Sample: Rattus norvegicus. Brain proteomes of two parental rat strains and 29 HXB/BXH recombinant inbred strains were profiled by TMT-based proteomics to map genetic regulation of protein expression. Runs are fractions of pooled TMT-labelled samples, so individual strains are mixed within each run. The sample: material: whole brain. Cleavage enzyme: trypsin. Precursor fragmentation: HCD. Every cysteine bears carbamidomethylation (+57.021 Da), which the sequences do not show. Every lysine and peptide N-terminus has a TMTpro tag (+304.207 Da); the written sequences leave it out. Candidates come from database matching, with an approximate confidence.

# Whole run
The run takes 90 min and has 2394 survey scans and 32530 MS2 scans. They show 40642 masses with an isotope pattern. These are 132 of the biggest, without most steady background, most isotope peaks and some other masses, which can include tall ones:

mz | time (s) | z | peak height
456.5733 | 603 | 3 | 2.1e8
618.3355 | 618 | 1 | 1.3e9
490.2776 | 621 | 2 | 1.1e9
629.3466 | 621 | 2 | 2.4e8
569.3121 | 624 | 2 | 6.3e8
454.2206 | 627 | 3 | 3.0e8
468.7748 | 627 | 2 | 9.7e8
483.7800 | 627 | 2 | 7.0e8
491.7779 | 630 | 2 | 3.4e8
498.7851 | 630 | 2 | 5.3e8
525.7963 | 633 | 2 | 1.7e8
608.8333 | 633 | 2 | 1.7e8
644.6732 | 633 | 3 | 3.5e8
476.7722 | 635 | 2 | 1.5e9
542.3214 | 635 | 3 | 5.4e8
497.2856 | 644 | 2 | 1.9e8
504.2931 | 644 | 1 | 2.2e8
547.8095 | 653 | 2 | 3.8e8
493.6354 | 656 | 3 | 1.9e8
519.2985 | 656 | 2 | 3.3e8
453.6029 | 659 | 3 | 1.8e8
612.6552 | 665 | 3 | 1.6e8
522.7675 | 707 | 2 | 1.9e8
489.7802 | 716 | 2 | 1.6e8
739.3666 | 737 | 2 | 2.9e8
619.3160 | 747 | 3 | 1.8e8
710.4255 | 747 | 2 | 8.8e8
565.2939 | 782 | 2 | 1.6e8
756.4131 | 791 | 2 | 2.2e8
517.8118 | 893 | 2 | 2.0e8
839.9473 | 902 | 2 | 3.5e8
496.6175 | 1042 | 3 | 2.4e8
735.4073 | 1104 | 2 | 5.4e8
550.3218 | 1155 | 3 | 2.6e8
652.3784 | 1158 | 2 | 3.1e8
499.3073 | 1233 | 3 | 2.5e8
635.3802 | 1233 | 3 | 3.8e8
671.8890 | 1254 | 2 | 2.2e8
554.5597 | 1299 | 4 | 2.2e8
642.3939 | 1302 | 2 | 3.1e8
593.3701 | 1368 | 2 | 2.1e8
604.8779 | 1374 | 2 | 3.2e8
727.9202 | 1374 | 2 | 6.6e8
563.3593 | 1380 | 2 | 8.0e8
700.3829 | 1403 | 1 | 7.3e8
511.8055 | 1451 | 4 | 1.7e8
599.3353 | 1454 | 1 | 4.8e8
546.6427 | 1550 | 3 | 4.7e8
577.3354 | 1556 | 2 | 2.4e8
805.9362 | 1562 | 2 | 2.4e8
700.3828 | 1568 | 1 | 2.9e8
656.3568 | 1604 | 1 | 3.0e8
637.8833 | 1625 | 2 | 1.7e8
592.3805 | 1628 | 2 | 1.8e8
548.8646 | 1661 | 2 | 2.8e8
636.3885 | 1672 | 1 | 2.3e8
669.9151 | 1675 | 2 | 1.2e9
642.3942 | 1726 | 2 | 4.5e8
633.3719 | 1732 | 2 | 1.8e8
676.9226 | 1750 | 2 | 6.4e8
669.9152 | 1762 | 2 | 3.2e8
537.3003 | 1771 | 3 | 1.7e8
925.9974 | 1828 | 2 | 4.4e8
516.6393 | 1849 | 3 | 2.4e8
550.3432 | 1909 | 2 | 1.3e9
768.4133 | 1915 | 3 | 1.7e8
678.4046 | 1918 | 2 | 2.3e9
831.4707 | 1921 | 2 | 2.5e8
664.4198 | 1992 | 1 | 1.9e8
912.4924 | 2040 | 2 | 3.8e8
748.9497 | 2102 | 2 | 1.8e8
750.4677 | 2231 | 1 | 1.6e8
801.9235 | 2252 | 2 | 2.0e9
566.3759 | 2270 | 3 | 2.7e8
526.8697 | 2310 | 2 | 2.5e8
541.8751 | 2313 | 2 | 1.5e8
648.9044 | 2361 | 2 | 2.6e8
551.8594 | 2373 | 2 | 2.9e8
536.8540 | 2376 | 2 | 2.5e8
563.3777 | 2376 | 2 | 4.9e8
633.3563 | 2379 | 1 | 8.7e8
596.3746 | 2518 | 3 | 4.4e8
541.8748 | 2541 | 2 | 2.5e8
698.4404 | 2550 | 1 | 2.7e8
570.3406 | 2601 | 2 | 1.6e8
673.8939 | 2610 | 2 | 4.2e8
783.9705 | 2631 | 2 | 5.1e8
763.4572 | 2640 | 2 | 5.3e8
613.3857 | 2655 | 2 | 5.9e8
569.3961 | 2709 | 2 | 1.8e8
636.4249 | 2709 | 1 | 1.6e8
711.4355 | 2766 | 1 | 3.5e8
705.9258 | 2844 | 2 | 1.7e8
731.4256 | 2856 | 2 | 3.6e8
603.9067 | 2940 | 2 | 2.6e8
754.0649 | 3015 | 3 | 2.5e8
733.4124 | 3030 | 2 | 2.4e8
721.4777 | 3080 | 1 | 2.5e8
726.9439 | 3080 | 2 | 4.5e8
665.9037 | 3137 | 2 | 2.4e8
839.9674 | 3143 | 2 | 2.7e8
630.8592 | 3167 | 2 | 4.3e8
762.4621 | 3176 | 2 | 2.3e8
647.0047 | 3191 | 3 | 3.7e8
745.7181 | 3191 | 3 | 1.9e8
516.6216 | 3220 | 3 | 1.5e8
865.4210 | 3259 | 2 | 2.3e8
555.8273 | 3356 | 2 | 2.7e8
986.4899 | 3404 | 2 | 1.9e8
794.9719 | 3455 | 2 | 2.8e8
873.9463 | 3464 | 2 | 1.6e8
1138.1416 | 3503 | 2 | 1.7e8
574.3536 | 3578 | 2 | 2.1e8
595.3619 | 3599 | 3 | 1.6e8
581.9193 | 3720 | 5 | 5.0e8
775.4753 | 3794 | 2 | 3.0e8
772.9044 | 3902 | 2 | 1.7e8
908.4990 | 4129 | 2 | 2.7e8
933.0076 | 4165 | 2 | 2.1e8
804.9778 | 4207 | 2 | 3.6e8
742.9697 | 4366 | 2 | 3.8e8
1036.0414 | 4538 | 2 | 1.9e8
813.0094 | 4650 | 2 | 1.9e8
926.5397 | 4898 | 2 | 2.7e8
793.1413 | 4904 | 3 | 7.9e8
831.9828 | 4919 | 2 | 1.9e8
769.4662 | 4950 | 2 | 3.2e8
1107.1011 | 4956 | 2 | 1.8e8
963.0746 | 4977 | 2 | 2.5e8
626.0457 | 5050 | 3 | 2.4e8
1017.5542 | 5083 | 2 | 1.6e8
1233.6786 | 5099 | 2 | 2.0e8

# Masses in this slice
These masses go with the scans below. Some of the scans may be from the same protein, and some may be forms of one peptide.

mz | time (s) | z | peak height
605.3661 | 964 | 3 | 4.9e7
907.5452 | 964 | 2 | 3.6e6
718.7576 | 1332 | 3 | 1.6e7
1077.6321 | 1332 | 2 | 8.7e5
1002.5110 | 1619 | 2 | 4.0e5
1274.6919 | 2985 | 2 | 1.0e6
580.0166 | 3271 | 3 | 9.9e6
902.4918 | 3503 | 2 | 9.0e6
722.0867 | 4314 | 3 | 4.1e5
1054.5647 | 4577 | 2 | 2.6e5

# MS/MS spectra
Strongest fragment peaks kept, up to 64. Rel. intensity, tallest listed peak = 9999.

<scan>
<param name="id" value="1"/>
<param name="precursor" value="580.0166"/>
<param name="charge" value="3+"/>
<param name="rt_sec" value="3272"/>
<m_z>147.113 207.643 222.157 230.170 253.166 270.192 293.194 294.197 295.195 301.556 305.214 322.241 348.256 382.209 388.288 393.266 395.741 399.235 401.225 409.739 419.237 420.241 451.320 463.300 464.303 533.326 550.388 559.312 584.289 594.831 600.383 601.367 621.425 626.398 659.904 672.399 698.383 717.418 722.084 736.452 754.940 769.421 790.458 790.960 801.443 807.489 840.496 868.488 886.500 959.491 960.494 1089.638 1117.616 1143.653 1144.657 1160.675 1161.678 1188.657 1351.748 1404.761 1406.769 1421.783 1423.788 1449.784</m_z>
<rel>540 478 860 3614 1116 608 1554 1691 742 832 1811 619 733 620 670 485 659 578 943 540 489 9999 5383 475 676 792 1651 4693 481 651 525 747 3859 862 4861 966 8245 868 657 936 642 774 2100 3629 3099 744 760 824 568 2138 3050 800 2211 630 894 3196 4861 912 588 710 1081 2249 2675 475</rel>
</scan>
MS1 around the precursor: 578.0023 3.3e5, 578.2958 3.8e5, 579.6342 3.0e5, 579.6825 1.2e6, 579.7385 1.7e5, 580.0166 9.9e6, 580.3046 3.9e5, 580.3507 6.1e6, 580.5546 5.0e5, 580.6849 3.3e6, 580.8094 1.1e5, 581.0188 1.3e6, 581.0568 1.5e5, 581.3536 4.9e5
Possible peptides:
1. DIREIADAVK - 99%
What each peak is:
| m/z | ion |
|---|---|
| 420.241 | b1 |
| 451.320 | y1 |
| 659.904 | y9++ |
| 559.312 | b7++ |
| 621.425 | y3 |
| 801.443 | b4-NH3 |
| 1117.616 | b7 |
| 790.458 | y5-NH3 |
| 305.214 | cleaved tag |
| 550.388 | y2 |
| 672.399 | b3-NH3 |
| 401.225 | b4-NH3++ |
| 736.452 | y4 |
| 1188.657 | b8 |
| 533.326 | b2 |
| 807.489 | y5 |
| 594.831 | b8++ |
| 270.192 | internal IR |
| 399.235 | internal IRE |
| 409.739 | b4++ |

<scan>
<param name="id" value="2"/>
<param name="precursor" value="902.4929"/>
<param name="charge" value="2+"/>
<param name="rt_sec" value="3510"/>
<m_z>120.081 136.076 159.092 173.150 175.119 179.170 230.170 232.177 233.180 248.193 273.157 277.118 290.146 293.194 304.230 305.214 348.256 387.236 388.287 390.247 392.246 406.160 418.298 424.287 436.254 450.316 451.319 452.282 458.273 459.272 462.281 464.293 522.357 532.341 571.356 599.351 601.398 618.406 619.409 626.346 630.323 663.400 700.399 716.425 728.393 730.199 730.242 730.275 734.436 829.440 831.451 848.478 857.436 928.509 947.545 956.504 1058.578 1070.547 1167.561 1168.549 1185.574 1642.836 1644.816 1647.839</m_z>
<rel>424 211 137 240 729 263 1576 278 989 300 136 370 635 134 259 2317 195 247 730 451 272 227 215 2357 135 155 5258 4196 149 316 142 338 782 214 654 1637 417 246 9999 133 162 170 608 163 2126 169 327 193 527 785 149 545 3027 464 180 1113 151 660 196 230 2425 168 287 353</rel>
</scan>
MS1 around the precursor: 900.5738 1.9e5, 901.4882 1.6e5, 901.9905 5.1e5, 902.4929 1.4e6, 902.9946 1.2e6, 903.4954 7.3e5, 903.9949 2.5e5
Possible peptides:
1. FFEEVNDPAK - 99%
What each peak is:
| m/z | ion |
|---|---|
| 619.409 | y3 |
| 451.319 | y1 |
| 452.282 | b1 |
| 857.436 | b4 |
| 1185.574 | b7 |
| 424.287 | a1 |
| 305.214 | cleaved tag |
| 728.393 | b3 |
| 599.351 | b2 |
| 956.504 | b5 |
| 829.440 | a4 |
| 522.357 | y2 |
| 1070.547 | b6 |
| 571.356 | a2 |
| 700.399 | a3 |
| 848.478 | y5 |
| 734.436 | y4 |
| 928.509 | a5 |
| 120.081 | imm F |
| 601.398 | y3-H2O |
| 277.118 | internal FE |
| 1168.549 | b7-NH3 |
| 406.160 | internal FEE |
| 1167.561 | b7-H2O |
| 947.545 | y6 |
| 716.425 | y4-H2O |
| 1058.578 | y7-H2O |
| 831.451 | y5-NH3 |

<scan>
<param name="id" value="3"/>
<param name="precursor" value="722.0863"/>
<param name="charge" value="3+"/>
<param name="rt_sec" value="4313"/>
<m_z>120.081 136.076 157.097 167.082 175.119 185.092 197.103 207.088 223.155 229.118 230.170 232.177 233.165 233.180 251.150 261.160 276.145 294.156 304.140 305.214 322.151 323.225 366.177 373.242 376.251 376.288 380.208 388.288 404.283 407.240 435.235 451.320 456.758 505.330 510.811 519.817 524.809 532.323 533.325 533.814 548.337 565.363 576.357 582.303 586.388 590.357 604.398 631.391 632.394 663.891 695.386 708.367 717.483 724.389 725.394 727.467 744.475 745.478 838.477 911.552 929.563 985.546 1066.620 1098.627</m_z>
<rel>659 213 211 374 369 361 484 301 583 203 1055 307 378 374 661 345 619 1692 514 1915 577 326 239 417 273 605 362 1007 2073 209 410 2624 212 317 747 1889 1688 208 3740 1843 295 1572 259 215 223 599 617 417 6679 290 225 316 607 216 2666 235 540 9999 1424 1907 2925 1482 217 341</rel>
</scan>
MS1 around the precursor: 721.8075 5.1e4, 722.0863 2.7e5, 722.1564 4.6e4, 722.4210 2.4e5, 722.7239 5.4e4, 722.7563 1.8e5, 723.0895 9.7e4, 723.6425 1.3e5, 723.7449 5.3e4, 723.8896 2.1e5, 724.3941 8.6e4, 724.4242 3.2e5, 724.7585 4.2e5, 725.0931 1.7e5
Possible peptides:
1. VEVLPSHLFLCNK - 99%
What each peak is:
| m/z | ion |
|---|---|
| 745.478 | b4 |
| 632.394 | b3 |
| 533.325 | b2 |
| 929.563 | b6 |
| 725.394 | y3 |
| 451.320 | y1 |
| 404.283 | b1 |
| 305.214 | cleaved tag |
| 911.552 | b6-H2O |
| 533.814 | b7++ |
| 524.809 | b7-H2O++ |
| 565.363 | y2 |
| 985.546 | y5 |
| 838.477 | y4 |
| 251.150 | internal HL |
| 120.081 | imm F |
| 604.398 | a3 |
| 717.483 | a4 |
| 376.288 | a1 |
| 590.357 | b8++ |
| 223.155 | internal HL-CO |
| 322.151 | internal PSH |
| 304.140 | internal PSH-H2O |
| 435.235 | internal LPSH |
| 233.165 | internal LF-CO |
| 167.082 | internal PS-H2O |
| 185.092 | internal PS |
| 261.160 | internal LF |
| 1098.627 | y6 |
| 505.330 | a2 |
| 708.367 | y3-NH3 |
| 548.337 | y2-NH3 |
| 663.891 | b9++ |
| 727.467 | b4-H2O |
| 695.386 | internal PSHLFL |
| 1066.620 | b7 |
| 582.303 | internal PSHLF |
| 157.097 | internal PS-CO |
| 229.118 | internal EV |

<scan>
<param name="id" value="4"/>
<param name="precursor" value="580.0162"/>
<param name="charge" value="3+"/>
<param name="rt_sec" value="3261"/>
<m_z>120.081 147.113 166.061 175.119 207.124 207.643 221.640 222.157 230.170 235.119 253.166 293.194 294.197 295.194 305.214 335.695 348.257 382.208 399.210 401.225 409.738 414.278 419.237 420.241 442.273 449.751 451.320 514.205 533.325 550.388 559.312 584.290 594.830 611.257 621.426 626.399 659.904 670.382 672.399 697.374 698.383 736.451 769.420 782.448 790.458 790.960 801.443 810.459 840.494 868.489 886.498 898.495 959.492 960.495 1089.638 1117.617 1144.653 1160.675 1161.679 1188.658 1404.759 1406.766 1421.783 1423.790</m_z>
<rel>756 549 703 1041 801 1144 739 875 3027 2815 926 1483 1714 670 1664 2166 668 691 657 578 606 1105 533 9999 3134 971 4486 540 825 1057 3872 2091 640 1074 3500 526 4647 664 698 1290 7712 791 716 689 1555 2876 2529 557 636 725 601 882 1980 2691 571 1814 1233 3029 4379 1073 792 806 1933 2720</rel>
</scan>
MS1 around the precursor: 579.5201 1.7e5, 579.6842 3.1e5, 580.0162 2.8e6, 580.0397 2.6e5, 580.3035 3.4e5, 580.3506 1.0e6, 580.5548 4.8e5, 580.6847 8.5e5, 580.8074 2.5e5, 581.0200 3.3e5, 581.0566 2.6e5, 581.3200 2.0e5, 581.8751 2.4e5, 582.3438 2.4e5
The same precursor as scan 1 and at about the same time. Shared peaks include that scan's b7++, b8, b8++, y1, y2, y3, y4 and y9++.
Possible peptides:
1. DIREIADAVK - 99%
What each peak is:
| m/z | ion |
|---|---|
| 420.241 | b1 |
| 659.904 | y9++ |
| 451.320 | y1 |
| 559.312 | b7++ |
| 621.426 | y3 |
| 801.443 | b4-NH3 |
| 1117.617 | b7 |
| 305.214 | cleaved tag |
| 790.458 | y5-NH3 |
| 1188.658 | b8 |
| 550.388 | y2 |
| 533.325 | b2 |
| 736.451 | y4 |
| 672.399 | b3-NH3 |
| 594.830 | b8++ |
| 409.738 | b4++ |
| 401.225 | b4-NH3++ |

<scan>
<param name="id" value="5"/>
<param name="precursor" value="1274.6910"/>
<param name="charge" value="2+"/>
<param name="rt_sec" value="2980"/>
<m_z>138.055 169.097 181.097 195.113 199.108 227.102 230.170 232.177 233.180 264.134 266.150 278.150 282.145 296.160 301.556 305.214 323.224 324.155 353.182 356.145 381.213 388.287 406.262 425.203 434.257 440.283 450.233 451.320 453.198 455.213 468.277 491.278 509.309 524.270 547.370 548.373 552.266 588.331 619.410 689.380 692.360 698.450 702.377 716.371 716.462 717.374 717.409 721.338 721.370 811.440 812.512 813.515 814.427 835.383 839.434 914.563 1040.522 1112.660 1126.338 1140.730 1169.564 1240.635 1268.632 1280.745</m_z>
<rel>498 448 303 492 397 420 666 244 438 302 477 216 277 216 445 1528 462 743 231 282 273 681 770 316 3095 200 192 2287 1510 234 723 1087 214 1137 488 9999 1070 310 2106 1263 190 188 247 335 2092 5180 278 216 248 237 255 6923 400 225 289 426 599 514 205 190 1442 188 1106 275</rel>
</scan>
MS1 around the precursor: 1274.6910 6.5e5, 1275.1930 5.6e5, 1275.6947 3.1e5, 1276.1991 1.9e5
Possible peptides:
1. EGPEPPEEVPAPTTPPAPK - 99%
What each peak is:
| m/z | ion |
|---|---|
| 548.373 | y2 |
| 813.515 | y5 |
| 717.374 | b4 |
| 434.257 | b1 |
| 451.320 | y1 |
| 619.410 | y3 |
| 716.462 | y4 |
| 305.214 | cleaved tag |
| 453.198 | internal EPPE |
| 1169.564 | b8 |
| 689.380 | a4 |
| 1268.632 | b9 |
| 491.278 | b2 |
| 552.266 | internal PPEEV |
| 406.262 | a1 |
| 324.155 | internal PEP |
| 1040.522 | b7 |
| 1112.660 | y8 |
| 195.113 | internal PP |
| 266.150 | internal PAP |
| 169.097 | internal PA |
| 914.563 | y6 |
| 227.102 | internal PE |
| 814.427 | b5 |
| 199.108 | internal PT |
| 588.331 | b3 |
| 181.097 | internal PT-H2O |
| 356.145 | internal PEE |
| 1280.745 | y10 |
| 455.213 | internal PEEV |
| 296.160 | internal TPP |
| 278.150 | internal TPP-H2O |
| 698.450 | y4-H2O |
| 1240.635 | a9 |

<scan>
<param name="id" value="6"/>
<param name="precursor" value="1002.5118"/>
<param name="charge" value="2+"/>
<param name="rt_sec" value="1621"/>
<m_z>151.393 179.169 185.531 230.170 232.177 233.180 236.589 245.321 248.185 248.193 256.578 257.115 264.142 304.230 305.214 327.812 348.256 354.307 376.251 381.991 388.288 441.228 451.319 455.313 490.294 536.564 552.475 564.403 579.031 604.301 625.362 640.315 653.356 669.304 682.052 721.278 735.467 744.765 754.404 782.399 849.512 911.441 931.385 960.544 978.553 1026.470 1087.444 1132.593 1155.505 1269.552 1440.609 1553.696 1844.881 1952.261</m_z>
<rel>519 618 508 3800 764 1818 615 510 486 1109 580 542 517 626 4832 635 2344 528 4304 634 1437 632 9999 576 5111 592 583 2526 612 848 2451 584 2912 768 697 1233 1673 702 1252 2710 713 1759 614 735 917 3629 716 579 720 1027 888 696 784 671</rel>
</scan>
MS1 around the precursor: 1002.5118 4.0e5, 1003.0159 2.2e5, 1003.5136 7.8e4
Possible peptides:
1. ANYEEDENGNIK - 99%
What each peak is:
| m/z | ion |
|---|---|
| 451.319 | y1 |
| 490.294 | b2 |
| 305.214 | cleaved tag |
| 376.251 | b1 |
| 1026.470 | b6 |
| 653.356 | b3 |
| 782.399 | b4 |
| 564.403 | y2 |
| 625.362 | a3 |
| 348.256 | a1 |
| 911.441 | b5 |
| 735.467 | y4 |
| 754.404 | a4 |
| 1269.552 | b8 |
| 978.553 | y6 |
| 1440.609 | b10 |
| 960.544 | y6-H2O |
| 1155.505 | b7 |
| 849.512 | y5 |
| 1553.696 | b11 |

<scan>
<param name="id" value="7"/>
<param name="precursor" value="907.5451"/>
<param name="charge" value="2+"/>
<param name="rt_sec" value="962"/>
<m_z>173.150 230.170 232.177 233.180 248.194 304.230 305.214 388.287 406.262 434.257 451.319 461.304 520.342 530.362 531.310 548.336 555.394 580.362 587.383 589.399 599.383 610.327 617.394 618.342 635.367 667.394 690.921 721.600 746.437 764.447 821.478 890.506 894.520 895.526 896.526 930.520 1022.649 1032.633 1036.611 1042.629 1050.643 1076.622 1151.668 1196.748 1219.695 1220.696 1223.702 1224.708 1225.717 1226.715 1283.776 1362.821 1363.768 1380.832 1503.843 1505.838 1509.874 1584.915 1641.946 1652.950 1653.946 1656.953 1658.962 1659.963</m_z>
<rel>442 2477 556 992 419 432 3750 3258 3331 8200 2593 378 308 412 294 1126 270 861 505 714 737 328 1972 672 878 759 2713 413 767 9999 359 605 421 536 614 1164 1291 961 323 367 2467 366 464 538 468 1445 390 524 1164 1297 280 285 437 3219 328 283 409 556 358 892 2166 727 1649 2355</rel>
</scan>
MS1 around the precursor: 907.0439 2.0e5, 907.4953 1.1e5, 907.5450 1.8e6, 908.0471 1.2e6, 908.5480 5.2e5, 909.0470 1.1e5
Possible peptides:
1. EPSKPSEK - 99%
What each peak is:
| m/z | ion |
|---|---|
| 764.447 | y4 |
| 434.257 | b1 |
| 305.214 | cleaved tag |
| 406.262 | a1 |
| 1380.832 | y7 |
| 690.921 | y7++ |
| 451.319 | y1 |
| 1050.643 | b4 |
| 617.394 | internal PSK |
| 1022.649 | a4 |
| 930.520 | internal PSKPSE |
| 1032.633 | b4-H2O |
| 580.362 | y2 |
| 746.437 | y4-H2O |
| 667.394 | y3 |
| 599.383 | internal PSK-H2O |
| 618.342 | b3 |
| 1196.748 | y5 |
| 1363.768 | b7 |
| 530.362 | internal KP |
| 520.342 | internal SK |
| 531.310 | b2 |
| 1362.821 | y7-H2O |
| 1283.776 | y6 |

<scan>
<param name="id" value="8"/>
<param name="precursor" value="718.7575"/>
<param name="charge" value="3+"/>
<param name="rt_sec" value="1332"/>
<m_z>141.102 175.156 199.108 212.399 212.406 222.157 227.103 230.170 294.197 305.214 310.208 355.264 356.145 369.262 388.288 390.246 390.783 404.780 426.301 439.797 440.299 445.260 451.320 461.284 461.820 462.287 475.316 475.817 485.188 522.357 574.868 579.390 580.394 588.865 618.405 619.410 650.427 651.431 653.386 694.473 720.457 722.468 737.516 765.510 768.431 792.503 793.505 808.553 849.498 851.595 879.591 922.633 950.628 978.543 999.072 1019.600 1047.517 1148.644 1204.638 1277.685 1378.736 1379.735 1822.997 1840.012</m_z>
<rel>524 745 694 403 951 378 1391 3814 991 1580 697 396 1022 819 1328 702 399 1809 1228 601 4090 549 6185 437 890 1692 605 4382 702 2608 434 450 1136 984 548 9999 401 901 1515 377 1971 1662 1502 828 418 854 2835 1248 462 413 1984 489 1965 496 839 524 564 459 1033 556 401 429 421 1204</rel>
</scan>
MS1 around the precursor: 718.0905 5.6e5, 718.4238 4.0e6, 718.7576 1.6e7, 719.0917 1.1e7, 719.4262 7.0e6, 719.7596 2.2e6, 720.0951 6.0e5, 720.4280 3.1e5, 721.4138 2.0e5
Possible peptides:
1. KAAAPEEETPAK - 99%
What each peak is:
| m/z | ion |
|---|---|
| 619.410 | y3 |
| 451.320 | y1 |
| 475.817 | b4++ |
| 440.299 | b3++ |
| 522.357 | y2 |
| 879.591 | b3 |
| 720.457 | y4 |
| 950.628 | b4 |
| 404.780 | b2++ |
| 305.214 | cleaved tag |
| 653.386 | b7++ |
| 737.516 | b1 |
| 227.103 | internal PE |
| 808.553 | b2 |
| 1204.638 | y8 |
| 356.145 | internal PEE |
| 588.865 | b6++ |
| 369.262 | b1++ |
| 485.188 | internal PEEE |
| 310.208 | y3++ |
| 199.108 | internal TP |
| 978.543 | y6 |
| 922.633 | a4 |
| 849.498 | y5 |
| 768.431 | b9++ |
| 851.595 | a3 |

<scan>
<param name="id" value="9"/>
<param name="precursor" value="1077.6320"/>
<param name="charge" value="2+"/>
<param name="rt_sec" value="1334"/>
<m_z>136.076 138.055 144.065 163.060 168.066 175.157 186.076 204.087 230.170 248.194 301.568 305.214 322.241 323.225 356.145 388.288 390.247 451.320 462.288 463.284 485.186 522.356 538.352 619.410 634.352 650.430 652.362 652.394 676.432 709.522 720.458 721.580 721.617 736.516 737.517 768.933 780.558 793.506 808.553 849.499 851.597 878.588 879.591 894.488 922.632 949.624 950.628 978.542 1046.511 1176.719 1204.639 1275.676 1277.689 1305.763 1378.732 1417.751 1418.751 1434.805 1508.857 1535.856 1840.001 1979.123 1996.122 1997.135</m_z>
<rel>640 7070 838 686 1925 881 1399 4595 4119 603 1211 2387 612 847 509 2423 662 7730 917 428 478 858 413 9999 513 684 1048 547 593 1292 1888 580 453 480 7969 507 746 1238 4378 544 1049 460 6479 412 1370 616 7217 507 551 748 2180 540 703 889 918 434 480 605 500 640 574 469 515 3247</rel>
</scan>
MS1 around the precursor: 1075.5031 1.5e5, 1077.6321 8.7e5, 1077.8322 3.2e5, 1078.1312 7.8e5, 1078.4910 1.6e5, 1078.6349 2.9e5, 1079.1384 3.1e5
The same neutral mass as scan 8, at another charge and at about the same time. The peaks in common include scan 8's b4, y1, y2, y3, y4, y5, y6 and y8.
Possible peptides:
1. KAAAPEEETPAK - 99%
What each peak is:
| m/z | ion |
|---|---|
| 619.410 | y3 |
| 737.517 | b1 |
| 451.320 | y1 |
| 950.628 | b4 |
| 879.591 | b3 |
| 808.553 | b2 |
| 305.214 | cleaved tag |
| 1204.639 | y8 |
| 720.458 | y4 |
| 922.632 | a4 |
| 709.522 | a1 |
| 851.597 | a3 |
| 1305.763 | b7 |
| 522.356 | y2 |
| 1176.719 | b6 |
| 780.558 | a2 |
| 1535.856 | b9 |
| 1434.805 | b8 |
| 849.499 | y5 |
| 1275.676 | y9 |
| 356.145 | internal PEE |
| 978.542 | y6 |
| 1418.751 | y11 13C |
| 485.186 | internal PEEE |
| 1417.751 | y11 |

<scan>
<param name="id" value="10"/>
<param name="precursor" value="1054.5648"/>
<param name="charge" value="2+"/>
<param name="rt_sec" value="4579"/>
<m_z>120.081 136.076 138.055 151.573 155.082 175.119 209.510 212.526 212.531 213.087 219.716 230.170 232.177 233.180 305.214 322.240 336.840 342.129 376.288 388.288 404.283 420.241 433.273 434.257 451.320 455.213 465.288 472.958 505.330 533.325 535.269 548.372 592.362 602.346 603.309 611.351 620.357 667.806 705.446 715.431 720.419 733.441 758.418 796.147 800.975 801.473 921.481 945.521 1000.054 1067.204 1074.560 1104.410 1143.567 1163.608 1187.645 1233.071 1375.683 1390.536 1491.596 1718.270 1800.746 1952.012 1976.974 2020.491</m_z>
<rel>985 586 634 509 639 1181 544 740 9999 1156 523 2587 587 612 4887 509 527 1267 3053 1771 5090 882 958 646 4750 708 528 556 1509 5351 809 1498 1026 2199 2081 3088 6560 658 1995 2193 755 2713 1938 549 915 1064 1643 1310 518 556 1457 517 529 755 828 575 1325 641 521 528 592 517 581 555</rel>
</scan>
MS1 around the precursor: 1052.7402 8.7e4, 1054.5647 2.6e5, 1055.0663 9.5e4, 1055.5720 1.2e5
Possible peptides:
1. VESLPDELYFCK - 99%
What each peak is:
| m/z | ion |
|---|---|
| 620.357 | b3 |
| 533.325 | b2 |
| 404.283 | b1 |
| 305.214 | cleaved tag |
| 451.320 | y1 |
| 611.351 | y2 |
| 376.288 | a1 |
| 733.441 | b4 |
| 602.346 | b3-H2O |
| 715.431 | b4-H2O |
| 705.446 | a4 |
| 758.418 | y3 |
| 921.481 | y4 |
| 505.330 | a2 |
| 1074.560 | b7 |
| 1375.683 | y8 |
| 945.521 | b6 |
| 342.129 | internal PDE |
| 213.087 | internal PD |
| 592.362 | a3 |
| 120.081 | imm F |
| 1187.645 | b8 |
| 1163.608 | y6 |
| 455.213 | internal LPDE |
| 136.076 | imm Y |

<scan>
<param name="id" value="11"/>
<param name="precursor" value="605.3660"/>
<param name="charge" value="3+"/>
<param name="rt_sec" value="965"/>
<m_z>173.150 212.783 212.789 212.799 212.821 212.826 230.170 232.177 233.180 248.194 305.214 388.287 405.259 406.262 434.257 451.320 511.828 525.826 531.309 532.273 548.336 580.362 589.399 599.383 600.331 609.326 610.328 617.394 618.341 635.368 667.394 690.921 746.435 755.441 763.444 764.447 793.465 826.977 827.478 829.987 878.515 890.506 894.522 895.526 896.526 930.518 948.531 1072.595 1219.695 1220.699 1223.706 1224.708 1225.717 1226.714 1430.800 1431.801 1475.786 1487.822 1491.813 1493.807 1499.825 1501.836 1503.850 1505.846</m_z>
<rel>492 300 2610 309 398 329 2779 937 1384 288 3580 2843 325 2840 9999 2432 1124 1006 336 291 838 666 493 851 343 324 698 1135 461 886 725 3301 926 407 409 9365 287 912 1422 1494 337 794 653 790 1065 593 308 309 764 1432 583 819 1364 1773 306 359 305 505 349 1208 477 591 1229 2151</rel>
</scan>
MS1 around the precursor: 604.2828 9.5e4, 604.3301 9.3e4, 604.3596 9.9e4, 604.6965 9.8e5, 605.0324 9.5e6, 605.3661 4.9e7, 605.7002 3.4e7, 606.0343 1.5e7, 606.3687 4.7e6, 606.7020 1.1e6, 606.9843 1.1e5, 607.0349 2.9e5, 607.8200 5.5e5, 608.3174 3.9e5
The same neutral mass as scan 7, in a different charge state and at about the same time. The peaks in common include scan 7's b1, b2, b3, y1, y2, y3, y4 and y7++.
Possible peptides:
1. EPSKPSEK - 99%
What each peak is:
| m/z | ion |
|---|---|
| 434.257 | b1 |
| 764.447 | y4 |
| 305.214 | cleaved tag |
| 690.921 | y7++ |
| 406.262 | a1 |
| 451.320 | y1 |
| 617.394 | internal PSK |
| 525.826 | b4++ |
| 746.435 | y4-H2O |
| 599.383 | internal PSK-H2O |
| 667.394 | y3 |
| 580.362 | y2 |
| 930.518 | internal PSKPSE |
| 618.341 | b3 |
| 600.331 | b3-H2O |
| 531.309 | b2 |

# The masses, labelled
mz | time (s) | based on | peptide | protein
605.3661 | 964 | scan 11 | EPSKPSEK | Nefh
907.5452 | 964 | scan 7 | EPSKPSEK | Nefh
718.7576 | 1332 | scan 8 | KAAAPEEETPAK | Nefh
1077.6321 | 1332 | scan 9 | KAAAPEEETPAK | Nefh
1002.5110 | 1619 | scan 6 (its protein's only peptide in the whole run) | ANYEEDENGNIK | Mphosph6 (rests on one peptide)
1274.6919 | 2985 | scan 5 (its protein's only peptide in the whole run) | EGPEPPEEVPAPTTPPAPK | Prrc2a (rests on one peptide)
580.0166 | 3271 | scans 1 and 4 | DIREIADAVK | Pdhx
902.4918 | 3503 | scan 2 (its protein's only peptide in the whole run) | FFEEVNDPAK | Acadvl (rests on one peptide)
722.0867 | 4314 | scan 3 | VEVLPSHLFLCNK | Lrrc8c
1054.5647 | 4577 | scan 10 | VESLPDELYFCK | Lrrc8c

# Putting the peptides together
- Scans 3 and 10: 2 peptides of Volume-regulated anion channel subunit LRRC8C (Lrrc8c, Q498T9). These scans cover residues 672-684 and 718-729 of its 803 residues.
- Scans 7, 8, 9 and 11: 2 peptides of Neurofilament heavy polypeptide (Nefh, P16884). These scans cover residues 950-961 and 981-988 of its 1072 residues.